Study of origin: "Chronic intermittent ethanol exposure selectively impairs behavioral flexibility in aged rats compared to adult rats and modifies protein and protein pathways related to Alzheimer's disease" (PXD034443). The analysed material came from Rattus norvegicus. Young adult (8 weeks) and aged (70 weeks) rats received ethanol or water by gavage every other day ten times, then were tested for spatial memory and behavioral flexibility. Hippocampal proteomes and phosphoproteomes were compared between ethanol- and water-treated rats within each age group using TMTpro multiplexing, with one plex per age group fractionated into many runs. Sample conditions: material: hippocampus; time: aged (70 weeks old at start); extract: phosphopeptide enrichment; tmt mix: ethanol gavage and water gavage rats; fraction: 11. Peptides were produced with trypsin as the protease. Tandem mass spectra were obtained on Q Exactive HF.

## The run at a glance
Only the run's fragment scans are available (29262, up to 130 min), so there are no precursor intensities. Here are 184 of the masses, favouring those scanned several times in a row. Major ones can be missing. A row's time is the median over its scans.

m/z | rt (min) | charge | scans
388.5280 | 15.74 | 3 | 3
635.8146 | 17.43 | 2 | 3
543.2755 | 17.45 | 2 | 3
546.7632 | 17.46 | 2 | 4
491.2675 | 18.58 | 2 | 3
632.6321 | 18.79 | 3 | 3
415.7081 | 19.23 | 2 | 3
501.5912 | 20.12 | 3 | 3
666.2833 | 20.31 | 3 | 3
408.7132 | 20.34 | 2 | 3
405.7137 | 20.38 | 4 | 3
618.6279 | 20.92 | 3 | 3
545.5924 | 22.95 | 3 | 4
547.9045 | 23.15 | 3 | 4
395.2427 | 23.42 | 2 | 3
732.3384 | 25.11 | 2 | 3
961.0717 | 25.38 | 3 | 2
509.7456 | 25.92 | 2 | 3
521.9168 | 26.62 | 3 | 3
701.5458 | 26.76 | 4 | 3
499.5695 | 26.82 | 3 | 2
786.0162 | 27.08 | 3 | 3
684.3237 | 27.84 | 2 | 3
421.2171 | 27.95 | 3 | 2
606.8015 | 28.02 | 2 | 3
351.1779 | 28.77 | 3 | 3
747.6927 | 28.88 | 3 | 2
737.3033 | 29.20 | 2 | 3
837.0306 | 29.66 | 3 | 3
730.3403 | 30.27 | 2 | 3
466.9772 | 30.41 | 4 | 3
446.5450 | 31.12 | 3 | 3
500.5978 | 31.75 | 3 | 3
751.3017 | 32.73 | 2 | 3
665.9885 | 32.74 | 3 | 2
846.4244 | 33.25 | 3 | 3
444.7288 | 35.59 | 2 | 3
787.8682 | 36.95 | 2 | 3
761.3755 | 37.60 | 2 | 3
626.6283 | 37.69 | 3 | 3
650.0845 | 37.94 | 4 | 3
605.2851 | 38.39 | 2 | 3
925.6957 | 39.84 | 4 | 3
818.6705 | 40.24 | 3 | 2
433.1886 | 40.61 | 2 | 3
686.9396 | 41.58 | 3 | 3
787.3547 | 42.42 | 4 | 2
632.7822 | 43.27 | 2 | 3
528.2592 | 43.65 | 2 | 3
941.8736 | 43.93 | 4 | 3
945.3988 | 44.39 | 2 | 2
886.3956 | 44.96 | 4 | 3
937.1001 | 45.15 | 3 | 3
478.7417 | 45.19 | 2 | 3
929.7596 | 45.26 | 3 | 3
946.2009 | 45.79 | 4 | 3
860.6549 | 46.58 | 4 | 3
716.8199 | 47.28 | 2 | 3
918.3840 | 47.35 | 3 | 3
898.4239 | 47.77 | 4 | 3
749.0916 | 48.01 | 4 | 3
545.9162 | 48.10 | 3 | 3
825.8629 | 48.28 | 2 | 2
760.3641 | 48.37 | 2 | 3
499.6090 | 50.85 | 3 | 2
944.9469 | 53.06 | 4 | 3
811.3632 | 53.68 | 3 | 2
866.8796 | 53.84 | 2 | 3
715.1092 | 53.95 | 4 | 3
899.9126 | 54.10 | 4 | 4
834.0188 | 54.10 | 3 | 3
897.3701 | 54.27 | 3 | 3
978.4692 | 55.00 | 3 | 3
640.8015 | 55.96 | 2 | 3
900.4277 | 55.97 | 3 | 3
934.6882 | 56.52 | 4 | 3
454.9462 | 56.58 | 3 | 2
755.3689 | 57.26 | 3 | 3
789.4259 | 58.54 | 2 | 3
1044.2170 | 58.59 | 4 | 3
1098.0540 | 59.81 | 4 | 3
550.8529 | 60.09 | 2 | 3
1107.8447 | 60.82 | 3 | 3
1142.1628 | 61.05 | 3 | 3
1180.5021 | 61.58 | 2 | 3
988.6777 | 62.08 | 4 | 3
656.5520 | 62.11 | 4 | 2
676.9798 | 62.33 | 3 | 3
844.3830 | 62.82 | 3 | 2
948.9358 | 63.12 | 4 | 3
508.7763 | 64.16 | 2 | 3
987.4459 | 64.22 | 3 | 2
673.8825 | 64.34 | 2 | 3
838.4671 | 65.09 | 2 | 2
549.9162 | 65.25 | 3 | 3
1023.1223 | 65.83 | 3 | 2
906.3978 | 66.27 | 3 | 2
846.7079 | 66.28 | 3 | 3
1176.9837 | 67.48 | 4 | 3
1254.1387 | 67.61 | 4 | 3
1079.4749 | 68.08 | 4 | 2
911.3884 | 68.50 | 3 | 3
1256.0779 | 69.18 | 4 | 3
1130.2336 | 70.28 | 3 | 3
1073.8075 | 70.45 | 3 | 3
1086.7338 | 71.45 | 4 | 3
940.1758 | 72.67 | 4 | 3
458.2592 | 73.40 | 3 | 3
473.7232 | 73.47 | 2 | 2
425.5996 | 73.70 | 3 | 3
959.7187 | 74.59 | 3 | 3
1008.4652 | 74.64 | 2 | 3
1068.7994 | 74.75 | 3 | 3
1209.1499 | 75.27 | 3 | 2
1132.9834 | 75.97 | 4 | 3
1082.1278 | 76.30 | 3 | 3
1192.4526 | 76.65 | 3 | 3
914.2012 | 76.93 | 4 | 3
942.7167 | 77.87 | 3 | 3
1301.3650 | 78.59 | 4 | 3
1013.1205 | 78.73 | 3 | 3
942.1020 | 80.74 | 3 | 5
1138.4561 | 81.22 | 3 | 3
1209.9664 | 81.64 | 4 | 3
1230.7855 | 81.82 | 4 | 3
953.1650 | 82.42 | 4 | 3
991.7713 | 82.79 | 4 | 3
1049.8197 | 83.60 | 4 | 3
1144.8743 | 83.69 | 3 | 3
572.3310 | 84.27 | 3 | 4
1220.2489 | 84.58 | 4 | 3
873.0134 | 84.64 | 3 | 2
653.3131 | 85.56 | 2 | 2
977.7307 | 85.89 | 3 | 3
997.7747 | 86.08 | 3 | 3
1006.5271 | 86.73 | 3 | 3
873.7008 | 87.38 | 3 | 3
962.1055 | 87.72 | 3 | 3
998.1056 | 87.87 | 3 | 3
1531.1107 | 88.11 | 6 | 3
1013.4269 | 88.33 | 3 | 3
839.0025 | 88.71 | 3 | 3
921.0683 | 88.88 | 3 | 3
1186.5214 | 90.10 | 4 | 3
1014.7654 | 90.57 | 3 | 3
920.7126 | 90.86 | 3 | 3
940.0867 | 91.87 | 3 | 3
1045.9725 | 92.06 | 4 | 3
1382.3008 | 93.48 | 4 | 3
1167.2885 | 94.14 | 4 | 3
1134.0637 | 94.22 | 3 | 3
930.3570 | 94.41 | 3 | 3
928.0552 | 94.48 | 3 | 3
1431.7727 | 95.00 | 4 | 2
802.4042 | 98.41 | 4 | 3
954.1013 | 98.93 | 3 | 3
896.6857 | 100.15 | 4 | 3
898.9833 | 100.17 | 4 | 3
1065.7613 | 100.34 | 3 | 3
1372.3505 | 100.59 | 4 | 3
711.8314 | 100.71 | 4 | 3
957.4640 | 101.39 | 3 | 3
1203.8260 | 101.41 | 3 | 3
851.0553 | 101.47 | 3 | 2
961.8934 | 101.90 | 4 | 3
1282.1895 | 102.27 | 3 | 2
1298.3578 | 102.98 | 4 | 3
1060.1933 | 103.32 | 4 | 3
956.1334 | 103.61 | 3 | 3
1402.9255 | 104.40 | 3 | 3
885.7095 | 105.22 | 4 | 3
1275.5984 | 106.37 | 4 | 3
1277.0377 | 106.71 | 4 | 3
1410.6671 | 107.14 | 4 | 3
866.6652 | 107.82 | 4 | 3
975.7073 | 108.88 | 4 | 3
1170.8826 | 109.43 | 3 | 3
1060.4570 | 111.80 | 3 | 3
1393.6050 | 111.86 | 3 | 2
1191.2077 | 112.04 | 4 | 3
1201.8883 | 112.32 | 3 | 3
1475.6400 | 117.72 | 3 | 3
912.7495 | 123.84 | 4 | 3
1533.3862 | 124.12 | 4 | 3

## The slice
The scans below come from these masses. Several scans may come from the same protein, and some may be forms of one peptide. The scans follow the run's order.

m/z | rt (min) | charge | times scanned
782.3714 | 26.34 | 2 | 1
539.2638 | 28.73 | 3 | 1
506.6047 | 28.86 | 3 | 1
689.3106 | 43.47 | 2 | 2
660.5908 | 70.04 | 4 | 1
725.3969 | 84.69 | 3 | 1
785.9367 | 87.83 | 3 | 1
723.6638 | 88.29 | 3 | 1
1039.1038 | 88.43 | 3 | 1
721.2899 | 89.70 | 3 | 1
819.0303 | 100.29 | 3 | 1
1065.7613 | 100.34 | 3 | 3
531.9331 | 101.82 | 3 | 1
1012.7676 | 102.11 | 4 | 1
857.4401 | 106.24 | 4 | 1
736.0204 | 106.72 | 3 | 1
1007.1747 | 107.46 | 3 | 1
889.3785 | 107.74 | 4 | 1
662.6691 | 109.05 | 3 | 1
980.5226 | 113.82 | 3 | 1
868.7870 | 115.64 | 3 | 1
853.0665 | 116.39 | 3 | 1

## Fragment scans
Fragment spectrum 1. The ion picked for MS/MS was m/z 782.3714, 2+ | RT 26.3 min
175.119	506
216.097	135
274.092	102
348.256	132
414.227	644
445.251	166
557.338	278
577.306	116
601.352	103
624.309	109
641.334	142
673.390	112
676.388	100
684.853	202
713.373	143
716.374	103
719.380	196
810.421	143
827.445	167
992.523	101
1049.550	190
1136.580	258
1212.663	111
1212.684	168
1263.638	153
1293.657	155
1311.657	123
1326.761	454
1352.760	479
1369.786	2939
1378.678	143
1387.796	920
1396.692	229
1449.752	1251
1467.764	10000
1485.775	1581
Ions assigned: none
Hits: not identified

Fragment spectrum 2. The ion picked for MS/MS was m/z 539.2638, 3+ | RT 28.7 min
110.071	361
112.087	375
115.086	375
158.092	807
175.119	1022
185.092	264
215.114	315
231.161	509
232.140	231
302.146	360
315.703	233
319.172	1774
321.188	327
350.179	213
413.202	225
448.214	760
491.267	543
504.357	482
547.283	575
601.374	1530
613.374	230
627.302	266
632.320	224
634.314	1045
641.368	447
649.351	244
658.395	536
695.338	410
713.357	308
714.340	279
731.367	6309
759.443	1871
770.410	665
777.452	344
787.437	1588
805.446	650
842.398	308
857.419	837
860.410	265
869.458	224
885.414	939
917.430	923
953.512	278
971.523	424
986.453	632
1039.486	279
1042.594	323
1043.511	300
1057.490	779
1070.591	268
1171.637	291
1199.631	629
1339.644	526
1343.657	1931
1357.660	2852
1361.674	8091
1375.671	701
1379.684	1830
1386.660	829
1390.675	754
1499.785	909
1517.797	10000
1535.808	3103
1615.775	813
Ions assigned: y1 175.119, y2 232.140, y3 319.172, y4 448.214, y5 547.283, y6 634.314, y7 731.367, y8 860.410, y9 917.430, b1^2 231.161, b3^2 350.179, b5 885.414, y1-NH3 158.092, y2-NH3 215.114, y3-NH3 302.146, y7-H2O 713.357, y7-NH3 714.340, y8-H2O 842.398, y10-H3PO4 986.453, y11-H3PO4 1057.490, b3-H3PO4 601.374, b4-H3PO4 658.395, b5-H3PO4 787.437, b7-H3PO4 971.523, b8-H3PO4 1070.591, b9-H3PO4 1199.631, a2 504.357, a5 857.419, precursor 1615.775, internal EPSV 413.202, imm(R-NH3) 112.087
Hits:
1) (+304.21)-RAS(+79.97)GEPSVESGR, probability 0.99
From: Dihydropyrimidinase-related protein 2 (Dpysl2, A0A8I6ANE0)

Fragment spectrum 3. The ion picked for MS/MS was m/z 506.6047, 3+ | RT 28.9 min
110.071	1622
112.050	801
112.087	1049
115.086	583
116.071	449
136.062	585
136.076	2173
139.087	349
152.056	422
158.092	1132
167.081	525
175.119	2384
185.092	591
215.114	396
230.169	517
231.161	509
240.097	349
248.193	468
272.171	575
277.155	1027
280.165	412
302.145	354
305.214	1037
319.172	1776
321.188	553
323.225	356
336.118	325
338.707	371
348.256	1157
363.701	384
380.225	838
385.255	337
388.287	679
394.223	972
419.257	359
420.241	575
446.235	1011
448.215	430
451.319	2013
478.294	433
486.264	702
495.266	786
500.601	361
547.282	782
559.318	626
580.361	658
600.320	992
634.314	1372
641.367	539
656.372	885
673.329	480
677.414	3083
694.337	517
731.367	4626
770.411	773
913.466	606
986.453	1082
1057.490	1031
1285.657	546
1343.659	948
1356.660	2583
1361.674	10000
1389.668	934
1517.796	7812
Relative to scan 2, the neutral mass is about 97.98 Da lighter. The peaks in common include that scan's b1^2, y1, y3, y4, y5, y6 and y7.
Ions assigned: y1 175.119, y3 319.172, y4 448.215, y5 547.282, y6 634.314, y7 731.367, y10 986.453, y11 1057.490, b1^2 231.161, b5^2 394.223, b7^2 486.264, b9^2 600.320, y1-NH3 158.092, y2-NH3 215.114, y3-NH3 302.145, b4-NH3 641.367, b4-NH3^2 321.188, b5-NH3 770.411, precursor-H2O^3 500.601, precursor 1517.796, imm(R-NH3) 112.087, cleaved tag 305.214
Hits:
1) (+304.21)-RAS(-18.01)GEPSVESGR, probability 0.70
2) (+304.21)-RASGE(-18.01)PSVESGR, probability 0.20
From: Dihydropyrimidinase-related protein 2 (Dpysl2, A0A8I6ANE0)

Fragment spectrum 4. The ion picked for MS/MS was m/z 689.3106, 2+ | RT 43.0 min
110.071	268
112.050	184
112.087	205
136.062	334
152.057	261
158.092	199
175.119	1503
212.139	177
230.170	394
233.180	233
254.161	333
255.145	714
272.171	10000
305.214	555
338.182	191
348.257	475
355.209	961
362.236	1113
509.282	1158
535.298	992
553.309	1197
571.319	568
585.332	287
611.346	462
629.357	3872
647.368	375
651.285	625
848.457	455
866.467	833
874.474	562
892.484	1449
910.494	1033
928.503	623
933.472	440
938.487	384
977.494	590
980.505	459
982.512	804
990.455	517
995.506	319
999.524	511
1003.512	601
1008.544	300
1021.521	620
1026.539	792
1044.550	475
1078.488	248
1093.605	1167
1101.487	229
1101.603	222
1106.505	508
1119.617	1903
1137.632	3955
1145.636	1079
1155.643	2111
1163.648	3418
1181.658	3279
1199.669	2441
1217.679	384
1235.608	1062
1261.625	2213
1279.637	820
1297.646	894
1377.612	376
Ions assigned: y1 175.119, y2 272.171, y5 651.285, b1 362.236, y1-NH3 158.092, y2-H2O 254.161, y2-NH3 255.145, y3-H3PO4 355.209, y5-H3PO4 553.309, b4-H3PO4 629.357, precursor 1377.612, imm(R-NH3) 112.087, cleaved tag 305.214
Hits:
1) (+304.21)-GPTS(+79.97)PTT(+79.97)PR, probability 0.90
2) (+304.21)-GPT(+79.97)SPTT(+79.97)PR, probability 0.05
From: Neural proliferation differentiation and control protein 1 (Npdc1, F7EWX9)

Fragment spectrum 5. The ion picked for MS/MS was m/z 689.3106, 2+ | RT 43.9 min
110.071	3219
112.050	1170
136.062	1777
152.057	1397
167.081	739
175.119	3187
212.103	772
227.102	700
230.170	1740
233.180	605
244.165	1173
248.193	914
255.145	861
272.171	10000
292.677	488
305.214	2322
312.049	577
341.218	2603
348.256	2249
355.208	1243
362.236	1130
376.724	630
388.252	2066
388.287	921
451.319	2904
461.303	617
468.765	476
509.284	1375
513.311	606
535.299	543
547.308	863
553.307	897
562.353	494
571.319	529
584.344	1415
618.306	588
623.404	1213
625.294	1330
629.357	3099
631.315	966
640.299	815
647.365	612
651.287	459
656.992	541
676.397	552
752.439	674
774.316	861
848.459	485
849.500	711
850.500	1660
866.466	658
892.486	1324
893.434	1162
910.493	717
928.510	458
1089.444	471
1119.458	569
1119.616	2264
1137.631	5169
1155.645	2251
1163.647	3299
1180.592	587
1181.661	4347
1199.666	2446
The same precursor as scan 4. Recurring here: scan 4's b1, y1, y2 and y5.
Ions assigned: y1 175.119, y2 272.171, y5 651.287, b1 362.236, y2-NH3 255.145, y3-H3PO4 355.208, y5-H3PO4 553.307, b4-H3PO4 629.357, cleaved tag 305.214
Hits:
1) (+304.21)-GPTS(+79.97)PTT(+79.97)PR, probability 0.75
2) (+304.21)-GPT(+79.97)SPTT(+79.97)PR, probability 0.20
From: Neural proliferation differentiation and control protein 1 (Npdc1, F7EWX9)

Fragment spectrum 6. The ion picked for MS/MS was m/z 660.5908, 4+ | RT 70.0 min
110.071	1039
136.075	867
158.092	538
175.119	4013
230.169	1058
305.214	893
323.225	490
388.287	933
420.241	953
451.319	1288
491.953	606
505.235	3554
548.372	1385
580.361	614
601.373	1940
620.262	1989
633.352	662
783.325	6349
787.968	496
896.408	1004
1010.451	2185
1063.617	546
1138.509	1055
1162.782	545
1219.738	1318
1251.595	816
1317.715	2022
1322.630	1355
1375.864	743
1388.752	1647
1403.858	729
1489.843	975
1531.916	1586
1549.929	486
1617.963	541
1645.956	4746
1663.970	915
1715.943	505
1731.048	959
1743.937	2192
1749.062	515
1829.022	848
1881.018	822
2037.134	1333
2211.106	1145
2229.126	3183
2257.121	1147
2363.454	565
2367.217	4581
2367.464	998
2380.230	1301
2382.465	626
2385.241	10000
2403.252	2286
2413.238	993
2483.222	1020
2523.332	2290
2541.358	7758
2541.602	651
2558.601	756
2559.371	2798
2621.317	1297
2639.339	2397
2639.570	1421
Ions assigned: y1 175.119, y4 505.235, y5 620.262, y6 783.325, y7 896.408, y8 1010.451, y9 1138.509, y10 1251.595, y11 1322.630, b6 1317.715, b7 1388.752, b10 1743.937, y1-NH3 158.092, b3-H3PO4 601.373, b6-H3PO4 1219.738, b8-H3PO4 1403.858, b9-H3PO4 1531.916, b10-H3PO4 1645.956, b13-H3PO4 2037.134, a10 1715.943, precursor 2639.339, imm(Y) 136.075, cleaved tag 305.214
Hits:
1) (+304.21)-RAS(+79.97)GK(+304.21)EALQNIYDQSDR, probability 0.99
From: Dihydropyrimidinase-related protein 2 (Dpysl2, A0A8I6ANE0)

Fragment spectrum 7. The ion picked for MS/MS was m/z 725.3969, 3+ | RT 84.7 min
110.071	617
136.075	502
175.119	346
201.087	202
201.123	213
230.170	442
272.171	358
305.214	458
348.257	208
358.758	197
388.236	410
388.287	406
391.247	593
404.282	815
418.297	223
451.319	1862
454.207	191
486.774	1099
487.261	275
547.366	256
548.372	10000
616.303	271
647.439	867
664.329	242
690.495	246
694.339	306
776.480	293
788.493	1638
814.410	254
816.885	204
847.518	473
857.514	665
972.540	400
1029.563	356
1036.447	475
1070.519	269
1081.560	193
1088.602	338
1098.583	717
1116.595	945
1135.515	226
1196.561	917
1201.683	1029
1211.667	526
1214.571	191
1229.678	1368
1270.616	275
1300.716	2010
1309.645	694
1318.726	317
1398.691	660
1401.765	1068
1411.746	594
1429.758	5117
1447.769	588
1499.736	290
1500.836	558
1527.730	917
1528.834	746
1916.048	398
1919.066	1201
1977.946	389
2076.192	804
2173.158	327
Ions assigned: y1 451.319, y2 548.372, y3 647.439, y4 776.480, y5 847.518, b4 788.493, b6 1070.519, b8 1214.571, b9^2 664.329, b10 1398.691, b11 1527.730, b5-H3PO4 857.514, b6-H3PO4 972.540, b6-H3PO4^2 486.774, b7-H3PO4 1029.563, b8-H3PO4 1116.595, b8-H2O 1196.561, b9-H3PO4 1229.678, b9-H2O 1309.645, b10-H3PO4 1300.716, b11-H3PO4 1429.758, b12-H3PO4 1528.834, a11 1499.736, internal AE 201.087, internal SL 201.123, cleaved tag 305.214
Hits:
1) (+304.21)-RLVDS(+79.97)DGSLAEVPK(+304.21), probability 0.99
From: Metalloreductase STEAP3 (Steap3, Q5RKL5)

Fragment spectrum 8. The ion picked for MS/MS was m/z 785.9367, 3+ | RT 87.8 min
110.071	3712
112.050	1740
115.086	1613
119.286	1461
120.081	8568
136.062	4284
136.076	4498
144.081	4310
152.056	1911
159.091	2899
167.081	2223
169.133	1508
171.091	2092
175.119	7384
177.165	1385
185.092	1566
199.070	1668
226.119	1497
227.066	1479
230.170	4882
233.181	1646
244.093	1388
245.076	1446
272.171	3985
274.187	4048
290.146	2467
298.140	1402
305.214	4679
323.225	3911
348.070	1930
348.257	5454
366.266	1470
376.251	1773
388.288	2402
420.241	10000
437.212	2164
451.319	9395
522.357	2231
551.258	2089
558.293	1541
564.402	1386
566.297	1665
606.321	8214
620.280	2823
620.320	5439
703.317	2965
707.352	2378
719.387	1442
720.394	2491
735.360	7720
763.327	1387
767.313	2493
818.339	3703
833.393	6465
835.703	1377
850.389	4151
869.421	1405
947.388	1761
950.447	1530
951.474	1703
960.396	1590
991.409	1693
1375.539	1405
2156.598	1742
Ions assigned: y1 175.119, y2 290.146, y3 437.212, y4 551.258, b1 420.241, b2 606.321, b3 735.360, b4 850.389, y5-H3PO4 620.280, y6-H3PO4 767.313, imm(F) 120.081, imm(W) 159.091, cleaved tag 305.214
Hits:
1) (+304.21)-DWEDDS(+79.97)DEDM(+15.99)S(+79.97)NFDR, probability 0.99
From: Prostaglandin E synthase 3 (Ptges3, P83868)

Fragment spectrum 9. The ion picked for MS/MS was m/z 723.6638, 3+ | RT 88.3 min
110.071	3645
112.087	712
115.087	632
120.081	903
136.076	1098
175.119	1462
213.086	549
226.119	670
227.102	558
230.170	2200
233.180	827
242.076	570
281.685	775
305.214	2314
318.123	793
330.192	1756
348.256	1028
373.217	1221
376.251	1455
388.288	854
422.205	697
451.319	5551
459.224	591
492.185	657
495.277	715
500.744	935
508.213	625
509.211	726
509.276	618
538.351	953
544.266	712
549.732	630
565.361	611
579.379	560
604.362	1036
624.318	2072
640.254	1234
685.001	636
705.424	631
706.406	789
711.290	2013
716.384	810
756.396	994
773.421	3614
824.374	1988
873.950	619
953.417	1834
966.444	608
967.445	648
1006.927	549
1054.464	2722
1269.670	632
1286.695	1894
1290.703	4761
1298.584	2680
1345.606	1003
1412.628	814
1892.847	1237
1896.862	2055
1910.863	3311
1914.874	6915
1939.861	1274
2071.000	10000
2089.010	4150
Ions assigned: y1 175.119, y4 509.211, y5 640.254, y6 711.290, y7 824.374, y8 953.417, y9 1054.464, y11 1298.584, y12 1412.628, b8 1345.606, y2-NH3 318.123, y4-NH3 492.185, b3-H3PO4^2 330.192, b4-H3PO4 773.421, b6-H3PO4^2 509.276, b8-H3PO4^2 624.318, b10-H3PO4^2 716.384, imm(R-NH3) 112.087, imm(F) 120.081, cleaved tag 305.214
Hits:
1) (+304.21)-RES(+79.97)NPFTEIAMSSC(+57.02)R, probability 0.99
From: Potassium calcium-activated channel subfamily N member 2 (Kcnn2, A0ABK0L8C0)

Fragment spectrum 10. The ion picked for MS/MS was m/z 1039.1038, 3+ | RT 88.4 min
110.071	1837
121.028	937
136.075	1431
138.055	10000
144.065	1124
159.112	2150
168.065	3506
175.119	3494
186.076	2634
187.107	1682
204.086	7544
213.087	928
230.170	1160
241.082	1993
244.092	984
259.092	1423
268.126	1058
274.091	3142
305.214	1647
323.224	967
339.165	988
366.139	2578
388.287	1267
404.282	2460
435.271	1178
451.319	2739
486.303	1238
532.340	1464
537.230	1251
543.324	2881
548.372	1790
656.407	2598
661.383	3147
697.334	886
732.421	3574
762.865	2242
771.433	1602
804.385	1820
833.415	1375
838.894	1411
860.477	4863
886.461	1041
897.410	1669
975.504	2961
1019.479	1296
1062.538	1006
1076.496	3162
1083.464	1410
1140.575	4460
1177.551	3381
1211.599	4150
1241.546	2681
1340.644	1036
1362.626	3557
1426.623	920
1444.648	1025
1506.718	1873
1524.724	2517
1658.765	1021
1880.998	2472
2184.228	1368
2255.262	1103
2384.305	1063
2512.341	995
Ions assigned: y1 175.119, y3 435.271, y5 697.334, y7 897.410, y11 1241.546, y14 1426.623, b1 404.282, b2 532.340, b3 661.383, b4 732.421, b5 860.477, b6 975.504, b7 1062.538, y7-CH4SO 833.415, y9-CH4SO 1019.479, y10-CH4SO 1076.496, y11-CH4SO 1177.551, y14-CH4SO 1362.626, internal EGG 244.092, cleaved tag 305.214
Hits:
1) (+304.21)-VQEAQDSDS(+79.97)DTEGGATGGEAEM(+15.99)DFLR, probability 0.60
2) (+304.21)-VQEAQDSDSDT(+79.97)EGGATGGEAEM(+15.99)DFLR, probability 0.35
From: NAD-dependent protein deacetylase (Sirt2, A6J9K9)

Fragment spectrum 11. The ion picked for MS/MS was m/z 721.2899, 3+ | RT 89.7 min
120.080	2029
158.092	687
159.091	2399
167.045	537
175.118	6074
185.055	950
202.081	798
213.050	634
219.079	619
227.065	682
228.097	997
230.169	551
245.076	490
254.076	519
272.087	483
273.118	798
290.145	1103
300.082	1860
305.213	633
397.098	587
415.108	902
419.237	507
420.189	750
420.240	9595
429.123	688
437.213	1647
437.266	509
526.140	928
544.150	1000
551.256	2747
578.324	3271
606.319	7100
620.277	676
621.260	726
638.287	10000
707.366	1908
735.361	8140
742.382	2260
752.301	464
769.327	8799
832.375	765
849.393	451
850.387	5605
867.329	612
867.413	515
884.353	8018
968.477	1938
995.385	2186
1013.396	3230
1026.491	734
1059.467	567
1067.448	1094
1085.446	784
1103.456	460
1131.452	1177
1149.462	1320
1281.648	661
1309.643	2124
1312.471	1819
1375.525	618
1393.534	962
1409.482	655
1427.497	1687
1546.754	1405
Relative to scan 8, this peptide measures about 193.94 Da lighter. The peaks in common include scan 8's b1, b2, b3, b4, y1, y2, y3 and y4.
Ions assigned: y1 175.118, y2 290.145, y3 437.213, y4 551.256, y5 638.287, y6 769.327, y7 884.353, y8 1013.396, y11 1312.471, y12 1427.497, b1 420.240, b2 606.319, b3 735.361, b4 850.387, b7 1149.462, b9 1393.534, y1-NH3 158.092, y2-NH3 273.118, y3-NH3 420.189, y5-H2O 620.277, y5-NH3 621.260, y6-NH3 752.301, y7-NH3 867.329, y8-H2O 995.385, y12-H2O 1409.482, b4-H2O 832.375, b7-H2O 1131.452, b9-H2O 1375.525, a2 578.324, a3 707.366, internal DS(-18.01)-H2O 167.045, internal DS(-18.01) 185.055, internal SN 202.081, internal MS 219.079, internal ED-H2O 227.065, internal ED 245.076, internal DDS(-18.01) 300.082, internal DDS(-18.01)D 415.108, internal EDDS(-18.01) 429.123, imm(F) 120.080, imm(W) 159.091, cleaved tag 305.213
Hits:
1) (+304.21)-DWEDDS(-18.01)DEDMSNFDR, probability 0.75
2) (+304.21)-DWEDDSD(-18.01)EDMSNFDR, probability 0.10
3) (+304.21)-DWEDD(-18.01)SDEDMSNFDR, probability 0.05
From: Prostaglandin E synthase 3 (Ptges3, P83868)

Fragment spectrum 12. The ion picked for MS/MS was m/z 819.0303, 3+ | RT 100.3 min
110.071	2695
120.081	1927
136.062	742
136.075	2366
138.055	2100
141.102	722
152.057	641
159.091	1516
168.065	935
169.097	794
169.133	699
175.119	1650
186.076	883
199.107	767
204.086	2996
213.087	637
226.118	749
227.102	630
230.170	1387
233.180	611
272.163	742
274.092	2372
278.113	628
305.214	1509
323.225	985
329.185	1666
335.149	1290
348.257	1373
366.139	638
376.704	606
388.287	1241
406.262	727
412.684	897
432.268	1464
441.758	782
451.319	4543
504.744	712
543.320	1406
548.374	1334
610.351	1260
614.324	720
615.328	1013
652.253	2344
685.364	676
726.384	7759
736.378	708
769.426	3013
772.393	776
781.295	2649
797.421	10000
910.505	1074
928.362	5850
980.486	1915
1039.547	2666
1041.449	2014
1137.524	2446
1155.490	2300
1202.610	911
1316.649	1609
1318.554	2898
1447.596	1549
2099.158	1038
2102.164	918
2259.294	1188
Ions assigned: y1 175.119, y2 335.149, y5 652.253, y6 781.295, y7 928.362, y8 1041.449, y9 1155.490, y10 1318.554, y11 1447.596, b1 406.262, b2 543.320, b2^2 272.163, b3^2 329.185, b4^2 412.684, b6^2 504.744, b7 1137.524, b4-H3PO4 726.384, b5-H3PO4 797.421, b6-H3PO4 910.505, b7-H3PO4 1039.547, b8-H3PO4 1202.610, b9-H3PO4 1316.649, internal YN 278.113, imm(H) 110.071, imm(F) 120.081, imm(Y) 136.075, cleaved tag 305.214
Hits:
1) (+304.21)-THNS(+79.97)ALEYNIFEGMEC(+57.02)R, probability 0.99
From: Dihydropyrimidinase-related protein 2 (Dpysl2, A0A8I6ANE0)

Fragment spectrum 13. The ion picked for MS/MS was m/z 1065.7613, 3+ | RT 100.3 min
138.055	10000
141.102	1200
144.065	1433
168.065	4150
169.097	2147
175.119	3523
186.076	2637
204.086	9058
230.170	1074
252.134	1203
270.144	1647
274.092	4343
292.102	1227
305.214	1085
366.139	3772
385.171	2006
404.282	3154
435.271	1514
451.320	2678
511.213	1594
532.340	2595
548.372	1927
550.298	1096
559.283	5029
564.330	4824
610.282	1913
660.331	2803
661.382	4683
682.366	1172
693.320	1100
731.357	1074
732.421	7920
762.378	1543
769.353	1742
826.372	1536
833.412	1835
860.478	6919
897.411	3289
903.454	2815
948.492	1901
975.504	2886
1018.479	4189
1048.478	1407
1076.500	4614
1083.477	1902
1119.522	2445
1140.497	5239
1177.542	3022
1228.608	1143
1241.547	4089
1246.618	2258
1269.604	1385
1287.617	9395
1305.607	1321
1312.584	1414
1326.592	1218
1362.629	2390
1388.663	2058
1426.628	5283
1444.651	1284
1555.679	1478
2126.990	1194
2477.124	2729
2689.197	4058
Ions assigned: y1 175.119, y3 435.271, y4 550.298, y6 826.372, y7 897.411, y9 1083.477, y10 1140.497, y11 1241.547, y12 1312.584, y14 1426.628, y15 1555.679, b1 404.282, b2 532.340, b3 661.382, b4 732.421, b5 860.478, b6 975.504, y6-CH4SO 762.378, y7-CH4SO 833.412, y10-CH4SO 1076.500, y11-CH4SO 1177.542, y13-CH4SO 1305.607, y14-CH4SO 1362.629, cleaved tag 305.214
Hits:
1) (+304.21)-VQEAQDS(+79.97)DS(+79.97)DTEGGATGGEAEM(+15.99)DFLR, probability 0.60
2) (+304.21)-VQEAQDS(+79.97)DSDT(+79.97)EGGATGGEAEM(+15.99)DFLR, probability 0.25
3) (+304.21)-VQEAQDSDS(+79.97)DT(+79.97)EGGATGGEAEM(+15.99)DFLR, probability 0.10
From: NAD-dependent protein deacetylase (Sirt2, A6J9K9)

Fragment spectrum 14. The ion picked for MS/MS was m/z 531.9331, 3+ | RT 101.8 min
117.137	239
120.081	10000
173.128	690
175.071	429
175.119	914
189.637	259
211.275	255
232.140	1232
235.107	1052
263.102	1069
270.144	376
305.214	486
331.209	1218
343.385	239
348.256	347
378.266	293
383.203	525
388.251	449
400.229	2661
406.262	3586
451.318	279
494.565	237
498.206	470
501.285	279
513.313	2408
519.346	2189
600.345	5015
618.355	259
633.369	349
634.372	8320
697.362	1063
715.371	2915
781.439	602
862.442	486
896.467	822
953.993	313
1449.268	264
Ions assigned: y1 175.119, y2 232.140, y3 331.209, y4 498.206, b1 406.262, b2 519.346, b3 634.372, b4 781.439, b5 896.467, y4-H3PO4 400.229, y5-H3PO4 513.313, y6-H3PO4 600.345, y7-H3PO4 715.371, y8-H3PO4 862.442, a1 378.266, internal DF-CO 235.107, internal DF 263.102, imm(F) 120.081, cleaved tag 305.214
Hits:
1) (+304.21)-TIDFDSLS(+79.97)VGR, probability 0.99
From: Dihydropyrimidinase-related protein 2 (Dpysl2, A0A8I6ANE0)

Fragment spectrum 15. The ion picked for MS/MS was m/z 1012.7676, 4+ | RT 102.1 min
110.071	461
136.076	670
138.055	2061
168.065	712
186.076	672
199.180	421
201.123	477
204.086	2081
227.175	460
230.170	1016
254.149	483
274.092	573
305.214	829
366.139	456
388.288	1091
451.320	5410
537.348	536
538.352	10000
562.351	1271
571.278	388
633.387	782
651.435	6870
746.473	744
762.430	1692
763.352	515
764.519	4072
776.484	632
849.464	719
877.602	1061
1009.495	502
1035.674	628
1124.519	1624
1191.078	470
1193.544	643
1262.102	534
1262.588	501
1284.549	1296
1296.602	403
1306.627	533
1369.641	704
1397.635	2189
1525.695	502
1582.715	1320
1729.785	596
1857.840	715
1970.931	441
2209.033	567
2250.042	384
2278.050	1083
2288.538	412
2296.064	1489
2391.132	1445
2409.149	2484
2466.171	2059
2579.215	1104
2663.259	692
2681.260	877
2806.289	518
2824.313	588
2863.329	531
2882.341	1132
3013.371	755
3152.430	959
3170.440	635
Ions assigned: y1 451.320, y2 538.352, y3 651.435, y4 764.519, y5 877.602, y7 1035.674, b2 562.351, b3 633.387, b4 762.430, b5 849.464, b6 1009.495, b7 1124.519, b8 1284.549, b9 1397.635, b10 1525.695, b10^2 763.352, b11 1582.715, b12 1729.785, b13 1857.840, b14 1970.931, b16 2209.033, b17 2296.064, b18 2409.149, b19 2466.171, b20^2 1262.102, b22 2681.260, b23^2 1369.641, b25 2882.341, b26 3013.371, b17-H2O 2278.050, b18-H2O 2391.132, b22-H2O 2663.259, internal LL-CO 199.180, internal SL 201.123, internal LL 227.175, imm(H) 110.071, cleaved tag 305.214
Hits:
1) K(+304.21)EAESC(+57.02)DC(+57.02)LQGFQLTHSLGGGTGSGMGTLLISK(+304.21), probability 0.99
From: Tubulin beta-4B chain (Tubb4b, Q6P9T8) (or a close relative)

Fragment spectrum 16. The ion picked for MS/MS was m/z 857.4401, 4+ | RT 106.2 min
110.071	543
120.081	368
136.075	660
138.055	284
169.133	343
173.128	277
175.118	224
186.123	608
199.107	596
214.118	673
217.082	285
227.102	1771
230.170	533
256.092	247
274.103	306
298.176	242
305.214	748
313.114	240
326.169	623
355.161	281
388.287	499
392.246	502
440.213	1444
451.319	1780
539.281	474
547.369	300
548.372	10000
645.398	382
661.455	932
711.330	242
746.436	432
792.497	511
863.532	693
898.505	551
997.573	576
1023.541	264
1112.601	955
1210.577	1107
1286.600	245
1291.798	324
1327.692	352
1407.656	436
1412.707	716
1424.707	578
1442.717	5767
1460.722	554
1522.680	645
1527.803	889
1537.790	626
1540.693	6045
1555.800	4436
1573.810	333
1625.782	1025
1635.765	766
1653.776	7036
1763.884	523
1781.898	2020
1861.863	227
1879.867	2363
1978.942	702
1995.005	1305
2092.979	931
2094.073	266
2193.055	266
Ions assigned: y1 451.319, y2 548.372, y3 661.455, y4 792.497, y5 863.532, b1 392.246, b3 645.398, b8 1210.577, b11 1540.693, b12 1653.776, b14 1879.867, b15 1978.942, b16 2092.979, y24-H2O^2 1460.722, b6-H3PO4 898.505, b7-H3PO4 997.573, b8-H3PO4 1112.601, b10-H3PO4 1327.692, b10-H2O 1407.656, b11-H3PO4 1442.717, b11-H2O 1522.680, b12-H3PO4 1555.800, b12-H2O 1635.765, b14-H3PO4 1781.898, b14-H2O 1861.863, b16-H3PO4 1995.005, b17-H3PO4 2094.073, a12 1625.782, internal VN-CO 186.123, internal PE-CO 199.107, internal VN 214.118, internal DT 217.082, internal PE 227.102, internal GDT-H2O 256.092, internal GDT 274.103, internal DLP 326.169, internal PEVN 440.213, internal PEVNV 539.281, cleaved tag 305.214
Hits:
1) (+304.21)-SPRPSS(+79.97)VDSQDLPEVNVGDTVAMLPK(+304.21), probability 0.55
2) (+304.21)-SPRPS(+79.97)SVDSQDLPEVNVGDTVAMLPK(+304.21), probability 0.45
From: RCG36585, isoform CRA_d (Fam131a, A6JS87)

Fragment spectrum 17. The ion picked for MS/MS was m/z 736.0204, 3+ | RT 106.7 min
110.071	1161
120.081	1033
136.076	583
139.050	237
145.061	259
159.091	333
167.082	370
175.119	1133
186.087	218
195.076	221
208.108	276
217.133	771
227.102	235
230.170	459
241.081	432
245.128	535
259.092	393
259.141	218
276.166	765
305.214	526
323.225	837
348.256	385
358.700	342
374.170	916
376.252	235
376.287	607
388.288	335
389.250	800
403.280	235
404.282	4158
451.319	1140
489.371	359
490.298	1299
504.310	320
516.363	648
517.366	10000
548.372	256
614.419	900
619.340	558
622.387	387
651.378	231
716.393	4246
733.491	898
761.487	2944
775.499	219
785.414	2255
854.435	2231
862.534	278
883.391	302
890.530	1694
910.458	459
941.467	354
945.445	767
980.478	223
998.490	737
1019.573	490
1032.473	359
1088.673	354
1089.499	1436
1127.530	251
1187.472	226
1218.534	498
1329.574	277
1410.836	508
Ions assigned: y1 175.119, y2 276.166, y3 389.250, y4 490.298, y5 619.340, y6 716.393, y6^2 358.700, y7 883.391, y10 1187.472, b1 404.282, b2 517.366, b3 614.419, b4 761.487, b5 890.530, b6 1019.573, y2-NH3 259.141, y7-H3PO4 785.414, y8-H3PO4 945.445, y9-H3PO4 1032.473, y10-H3PO4 1089.499, y11-H3PO4 1218.534, a1 376.287, a2 489.371, a4 733.491, a5 862.534, internal GS 145.061, internal PF-CO 217.133, internal PE 227.102, internal EE-H2O 241.081, internal PF 245.128, internal EE 259.092, internal PFE 374.170, imm(F) 120.081, cleaved tag 305.214
Hits:
1) (+304.21)-VLPFEEGSC(+57.02)S(+79.97)PETLTR, probability 0.99
From: WD repeat-containing protein 81 (Wdr81, D4A929)

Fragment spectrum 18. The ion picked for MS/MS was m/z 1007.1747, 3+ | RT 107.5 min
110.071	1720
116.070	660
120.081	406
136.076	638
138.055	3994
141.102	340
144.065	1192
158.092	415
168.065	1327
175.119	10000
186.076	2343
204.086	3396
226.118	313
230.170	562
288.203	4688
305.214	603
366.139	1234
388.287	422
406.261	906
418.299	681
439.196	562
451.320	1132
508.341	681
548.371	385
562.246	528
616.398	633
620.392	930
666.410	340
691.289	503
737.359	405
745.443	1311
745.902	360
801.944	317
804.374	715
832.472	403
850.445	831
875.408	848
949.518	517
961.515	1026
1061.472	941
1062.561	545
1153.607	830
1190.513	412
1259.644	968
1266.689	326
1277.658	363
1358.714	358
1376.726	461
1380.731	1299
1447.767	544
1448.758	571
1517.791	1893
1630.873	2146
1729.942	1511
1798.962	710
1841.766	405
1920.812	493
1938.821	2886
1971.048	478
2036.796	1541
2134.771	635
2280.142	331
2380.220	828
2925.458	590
Ions assigned: y1 175.119, y2 288.203, b1 418.299, b3 620.392, b8 1153.607, b9 1266.689, b10 1380.731, b11 1517.791, b12 1630.873, b13 1729.942, y1-NH3 158.092, b14-H3PO4 1798.962, b16-H3PO4 1971.048, imm(H) 110.071, imm(Y) 136.076, cleaved tag 305.214
Hits:
1) (+304.21)-LTTPTYGDLNHLVS(+79.97)ATMSGVTTSLR, probability 0.45
2) (+304.21)-LTTPTYGDLNHLVSAT(+79.97)MSGVTTSLR, probability 0.25
3) (+304.21)-LTTPTYGDLNHLVSATMS(+79.97)GVTTSLR, probability 0.15
4) (+304.21)-LTTPTYGDLNHLVSATMSGVTTS(+79.97)LR, probability 0.05
From: a variant or close relative of Tubulin beta-4B chain (Tubb4b, Q6P9T8)

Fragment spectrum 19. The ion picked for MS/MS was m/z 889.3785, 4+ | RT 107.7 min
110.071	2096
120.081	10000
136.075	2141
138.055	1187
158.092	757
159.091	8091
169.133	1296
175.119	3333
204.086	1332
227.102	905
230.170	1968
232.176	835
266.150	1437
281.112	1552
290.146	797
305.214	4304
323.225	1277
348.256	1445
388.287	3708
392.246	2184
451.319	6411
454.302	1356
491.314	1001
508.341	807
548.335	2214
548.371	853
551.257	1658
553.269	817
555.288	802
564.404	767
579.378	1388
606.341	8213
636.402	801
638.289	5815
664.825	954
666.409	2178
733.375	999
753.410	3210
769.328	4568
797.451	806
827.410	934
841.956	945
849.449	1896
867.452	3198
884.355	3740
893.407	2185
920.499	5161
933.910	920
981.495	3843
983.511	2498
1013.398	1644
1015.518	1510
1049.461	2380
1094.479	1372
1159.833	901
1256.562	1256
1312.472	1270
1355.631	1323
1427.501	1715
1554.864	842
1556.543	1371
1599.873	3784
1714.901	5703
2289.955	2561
Relative to scan 8, the neutral mass is about 1198.70 Da heavier. Shared peaks include scan 8's y1, y2 and y4.
Ions assigned: y1 175.119, y2 290.146, y4 551.257, y5 638.289, y6 769.328, y7 884.355, y8 1013.398, b1 392.246, b2 491.314, b3 606.341, b4 753.410, b5 867.452, b6 981.495, b8 1599.873, b9 1714.901, b11^2 1015.518, y1-NH3 158.092, y11-H3PO4 1312.472, y12-H3PO4 1427.501, y13-H3PO4 1556.543, y16-H3PO4 2289.955, b5-H2O 849.449, internal K(+304.21)D 548.335, internal WK(+304.21)DW 920.499, imm(F) 120.081, imm(W) 159.091, cleaved tag 305.214
Hits:
1) (+304.21)-SVDFNNWK(+304.21)DWEDDS(+79.97)DEDMSNFDR, probability 0.99
From: Prostaglandin E synthase 3 (Ptges3, P83868)

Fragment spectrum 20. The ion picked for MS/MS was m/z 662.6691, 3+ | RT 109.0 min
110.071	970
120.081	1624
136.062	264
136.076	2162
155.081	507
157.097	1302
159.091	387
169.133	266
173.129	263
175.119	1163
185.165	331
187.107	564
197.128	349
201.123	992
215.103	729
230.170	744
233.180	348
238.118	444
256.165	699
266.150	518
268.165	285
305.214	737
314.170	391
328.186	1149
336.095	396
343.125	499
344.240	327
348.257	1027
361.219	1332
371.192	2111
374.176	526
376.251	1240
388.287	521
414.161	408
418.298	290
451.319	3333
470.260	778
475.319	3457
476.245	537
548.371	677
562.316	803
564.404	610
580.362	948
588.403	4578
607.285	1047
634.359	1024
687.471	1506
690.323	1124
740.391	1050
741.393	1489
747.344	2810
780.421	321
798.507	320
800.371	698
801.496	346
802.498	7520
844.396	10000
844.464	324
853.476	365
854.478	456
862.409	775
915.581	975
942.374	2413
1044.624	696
Ions assigned: y1 175.119, y3 361.219, y4 476.245, y5 607.285, y8 942.374, b1 376.251, b2 475.319, b3 588.403, b4 687.471, b5 802.498, b6 915.581, b7 1044.624, y6-H3PO4 690.323, y7-H3PO4 747.344, y7-H3PO4^2 374.176, y7-H2O^2 414.161, y8-H3PO4 844.396, a1 348.257, internal PG 155.081, internal SV 187.107, internal VD 215.103, internal LVD 328.186, internal PGT(+79.97) 336.095, cleaved tag 305.214
Hits:
1) (+304.21)-AVLVDLEPGT(+79.97)MDSVR, probability 0.99
From: Tubulin beta-4B chain (Tubb4b, Q6P9T8)

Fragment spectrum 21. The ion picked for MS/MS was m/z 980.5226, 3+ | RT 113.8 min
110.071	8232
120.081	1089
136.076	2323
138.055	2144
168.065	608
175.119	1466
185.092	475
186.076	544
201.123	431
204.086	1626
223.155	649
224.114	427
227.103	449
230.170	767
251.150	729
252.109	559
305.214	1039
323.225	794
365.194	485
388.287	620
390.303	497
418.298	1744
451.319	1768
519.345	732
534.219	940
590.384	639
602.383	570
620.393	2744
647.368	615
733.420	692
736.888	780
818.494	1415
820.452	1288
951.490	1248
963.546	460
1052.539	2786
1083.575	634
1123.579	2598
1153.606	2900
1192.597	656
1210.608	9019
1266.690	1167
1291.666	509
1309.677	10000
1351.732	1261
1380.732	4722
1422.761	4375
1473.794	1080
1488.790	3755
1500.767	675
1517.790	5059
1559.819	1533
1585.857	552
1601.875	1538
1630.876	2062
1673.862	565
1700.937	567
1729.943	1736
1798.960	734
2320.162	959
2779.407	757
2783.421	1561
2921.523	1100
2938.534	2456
Ions assigned: y1 175.119, y7 733.420, y8 820.452, y9 951.490, y10 1052.539, y11 1123.579, y12 1210.608, y13 1309.677, y14 1422.761, y15 1559.819, y16 1673.862, y22 2320.162, b1 418.298, b2 519.345, b3 620.393, b5 818.494, b8 1153.606, b9 1266.690, b10 1380.732, b11 1517.790, b12 1630.876, b13 1729.943, y12-H2O 1192.597, y13-H2O 1291.666, b3-H2O 602.383, b6-H2O 963.546, b11-NH3 1500.767, b14-H2O 1798.960, a1 390.303, internal VT 201.123, internal HL-CO 223.155, internal NH-CO 224.114, internal HL 251.150, internal NH 252.109, internal LNH 365.194, internal PTYGD 534.219, imm(H) 110.071, imm(Y) 136.076, cleaved tag 305.214
Hits:
1) (+304.21)-LTTPTYGDLNHLVSATMSGVTTSLR, probability 0.99
From: a variant or close relative of Tubulin beta-4B chain (Tubb4b, Q6P9T8)

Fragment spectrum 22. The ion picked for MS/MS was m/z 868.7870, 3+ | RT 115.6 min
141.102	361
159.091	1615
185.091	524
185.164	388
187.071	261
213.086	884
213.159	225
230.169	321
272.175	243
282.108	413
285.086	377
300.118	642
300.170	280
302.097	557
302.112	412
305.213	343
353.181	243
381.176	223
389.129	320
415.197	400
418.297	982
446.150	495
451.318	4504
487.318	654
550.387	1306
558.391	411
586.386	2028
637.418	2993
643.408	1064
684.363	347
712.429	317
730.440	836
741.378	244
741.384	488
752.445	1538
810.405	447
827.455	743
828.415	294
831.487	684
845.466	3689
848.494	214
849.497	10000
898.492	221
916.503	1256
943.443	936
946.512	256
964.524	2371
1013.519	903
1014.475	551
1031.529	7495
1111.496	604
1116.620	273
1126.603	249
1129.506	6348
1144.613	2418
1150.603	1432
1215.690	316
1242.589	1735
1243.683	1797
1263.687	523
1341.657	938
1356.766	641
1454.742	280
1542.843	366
Ions assigned: y1 451.318, y2 550.387, y3 637.418, y4 752.445, y5 849.497, y6 964.524, y7 1150.603, y8 1263.687, b1 418.297, b3 684.363, b4 741.384, b5 828.415, b6 943.443, b7 1014.475, b8 1129.506, b9 1242.589, b10 1341.657, b11 1454.742, y5-H2O 831.487, y6-H2O 946.512, b2-H3PO4 487.318, b3-H3PO4 586.386, b4-H3PO4 643.408, b5-H3PO4 730.440, b5-H2O 810.405, b6-H3PO4 845.466, b7-H3PO4 916.503, b8-H3PO4 1031.529, b8-H2O 1111.496, b9-H3PO4 1144.613, b10-H3PO4 1243.683, b11-H3PO4 1356.766, b12-H3PO4 1542.843, internal DP-CO 185.091, internal LV-CO 185.164, internal DA 187.071, internal DP 213.086, internal LV 213.159, internal IW-CO 272.175, internal PDS-H2O 282.108, internal PDS 300.118, internal IW 300.170, internal DAD 302.097, internal WD 302.112, internal SDAD 389.129, internal IWD 415.197, imm(W) 159.091, cleaved tag 305.213
Hits:
1) (+304.21)-IS(+79.97)VGSDADLVIWDPDSVK(+304.21), probability 0.99
From: Dihydropyrimidinase-related protein 2 (Dpysl2, A0A8I6ANE0)

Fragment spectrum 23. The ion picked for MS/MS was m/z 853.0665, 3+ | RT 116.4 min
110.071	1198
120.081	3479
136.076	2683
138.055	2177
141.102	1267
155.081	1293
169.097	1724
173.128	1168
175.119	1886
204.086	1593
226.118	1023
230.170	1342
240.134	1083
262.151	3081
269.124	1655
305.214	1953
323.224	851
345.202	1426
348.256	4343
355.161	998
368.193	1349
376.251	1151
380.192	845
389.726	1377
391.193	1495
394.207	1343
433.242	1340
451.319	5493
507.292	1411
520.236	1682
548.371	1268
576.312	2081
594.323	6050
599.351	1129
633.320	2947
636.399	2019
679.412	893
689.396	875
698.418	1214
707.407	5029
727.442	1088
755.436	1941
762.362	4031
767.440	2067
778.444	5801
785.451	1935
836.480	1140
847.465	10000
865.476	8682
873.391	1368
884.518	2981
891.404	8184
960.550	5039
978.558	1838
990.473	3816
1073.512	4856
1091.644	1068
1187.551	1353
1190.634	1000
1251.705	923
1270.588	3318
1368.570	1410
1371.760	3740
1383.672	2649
Ions assigned: y1 175.119, y2 262.151, y3 391.193, y4 520.236, y5 633.320, y6 762.362, y7 891.404, y8 990.473, b1 376.251, b2 507.292, b3 594.323, b4 707.407, b5 778.444, b6 865.476, b7 978.558, b8 1091.644, y7-H2O 873.391, y9-H3PO4 1073.512, y10-H3PO4 1187.551, y11-H3PO4 1368.570, b3-H2O 576.312, b4-H2O 689.396, b6-H2O 847.465, b7-H2O 960.550, a1 348.256, a4 679.412, cleaved tag 305.214
Hits:
1) (+304.21)-AMSIASILT(+79.97)NT(+79.97)VEELEESR, probability 0.99
From: Sodium channel protein type 1 subunit alpha (Scn1a, P04774)

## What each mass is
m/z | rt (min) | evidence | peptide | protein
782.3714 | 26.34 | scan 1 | unassigned | -
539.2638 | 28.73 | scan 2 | (+304.21)-RAS(+79.97)GEPSVESGR | Dpysl2
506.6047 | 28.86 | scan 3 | (+304.21)-RAS(-18.01)GEPSVESGR (site uncertain) | Dpysl2
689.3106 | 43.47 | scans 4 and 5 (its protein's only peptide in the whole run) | (+304.21)-GPTS(+79.97)PTT(+79.97)PR (site uncertain) | Npdc1 (rests on one peptide)
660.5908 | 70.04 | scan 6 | (+304.21)-RAS(+79.97)GK(+304.21)EALQNIYDQSDR | Dpysl2
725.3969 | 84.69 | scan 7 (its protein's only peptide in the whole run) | (+304.21)-RLVDS(+79.97)DGSLAEVPK(+304.21) | Steap3 (rests on one peptide)
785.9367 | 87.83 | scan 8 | (+304.21)-DWEDDS(+79.97)DEDM(+15.99)S(+79.97)NFDR | Ptges3
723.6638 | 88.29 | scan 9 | (+304.21)-RES(+79.97)NPFTEIAMSSC(+57.02)R | Kcnn2
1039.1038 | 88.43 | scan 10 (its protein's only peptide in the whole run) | (+304.21)-VQEAQDSDS(+79.97)DTEGGATGGEAEM(+15.99)DFLR (site uncertain) | Sirt2 (rests on one peptide)
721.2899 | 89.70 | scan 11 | (+304.21)-DWEDDS(-18.01)DEDMSNFDR (site uncertain) | Ptges3
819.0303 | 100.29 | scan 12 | (+304.21)-THNS(+79.97)ALEYNIFEGMEC(+57.02)R | Dpysl2
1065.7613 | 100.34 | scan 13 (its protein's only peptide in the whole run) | (+304.21)-VQEAQDS(+79.97)DS(+79.97)DTEGGATGGEAEM(+15.99)DFLR (site uncertain) | Sirt2 (rests on one peptide)
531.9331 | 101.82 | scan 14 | (+304.21)-TIDFDSLS(+79.97)VGR | Dpysl2
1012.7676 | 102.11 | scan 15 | K(+304.21)EAESC(+57.02)DC(+57.02)LQGFQLTHSLGGGTGSGMGTLLISK(+304.21) | Tubb4b (or a close relative)
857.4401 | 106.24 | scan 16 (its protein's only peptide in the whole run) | (+304.21)-SPRPSS(+79.97)VDSQDLPEVNVGDTVAMLPK(+304.21) (site uncertain) | Fam131a (rests on one peptide)
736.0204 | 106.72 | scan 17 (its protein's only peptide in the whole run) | (+304.21)-VLPFEEGSC(+57.02)S(+79.97)PETLTR | Wdr81 (rests on one peptide)
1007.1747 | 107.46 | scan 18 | (+304.21)-LTTPTYGDLNHLVS(+79.97)ATMSGVTTSLR (site uncertain) | a variant or close relative of Tubb4b
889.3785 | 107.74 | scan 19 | (+304.21)-SVDFNNWK(+304.21)DWEDDS(+79.97)DEDMSNFDR | Ptges3
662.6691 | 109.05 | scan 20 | (+304.21)-AVLVDLEPGT(+79.97)MDSVR | Tubb4b
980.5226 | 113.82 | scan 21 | (+304.21)-LTTPTYGDLNHLVSATMSGVTTSLR | a variant or close relative of Tubb4b
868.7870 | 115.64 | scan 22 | (+304.21)-IS(+79.97)VGSDADLVIWDPDSVK(+304.21) | Dpysl2
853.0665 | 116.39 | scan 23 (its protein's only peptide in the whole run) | (+304.21)-AMSIASILT(+79.97)NT(+79.97)VEELEESR | Scn1a (rests on one peptide)

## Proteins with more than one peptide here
- Scans 2, 3, 6, 12, 14 and 22: 5 peptides of Dihydropyrimidinase-related protein 2 (Dpysl2, A0A8I6ANE0). These scans cover residues 49-59, 84-95, 101-117, 502-519 and 525-541 of its 673 residues.
- Scans 8, 11 and 19: 2 peptides of Prostaglandin E synthase 3 (Ptges3, P83868). These scans cover residues 100-122 of its 160 residues.
- Scans 15, 18, 20 and 21: 3 peptides of Tubulin beta-4B chain (Tubb4b, Q6P9T8) or of its close relatives.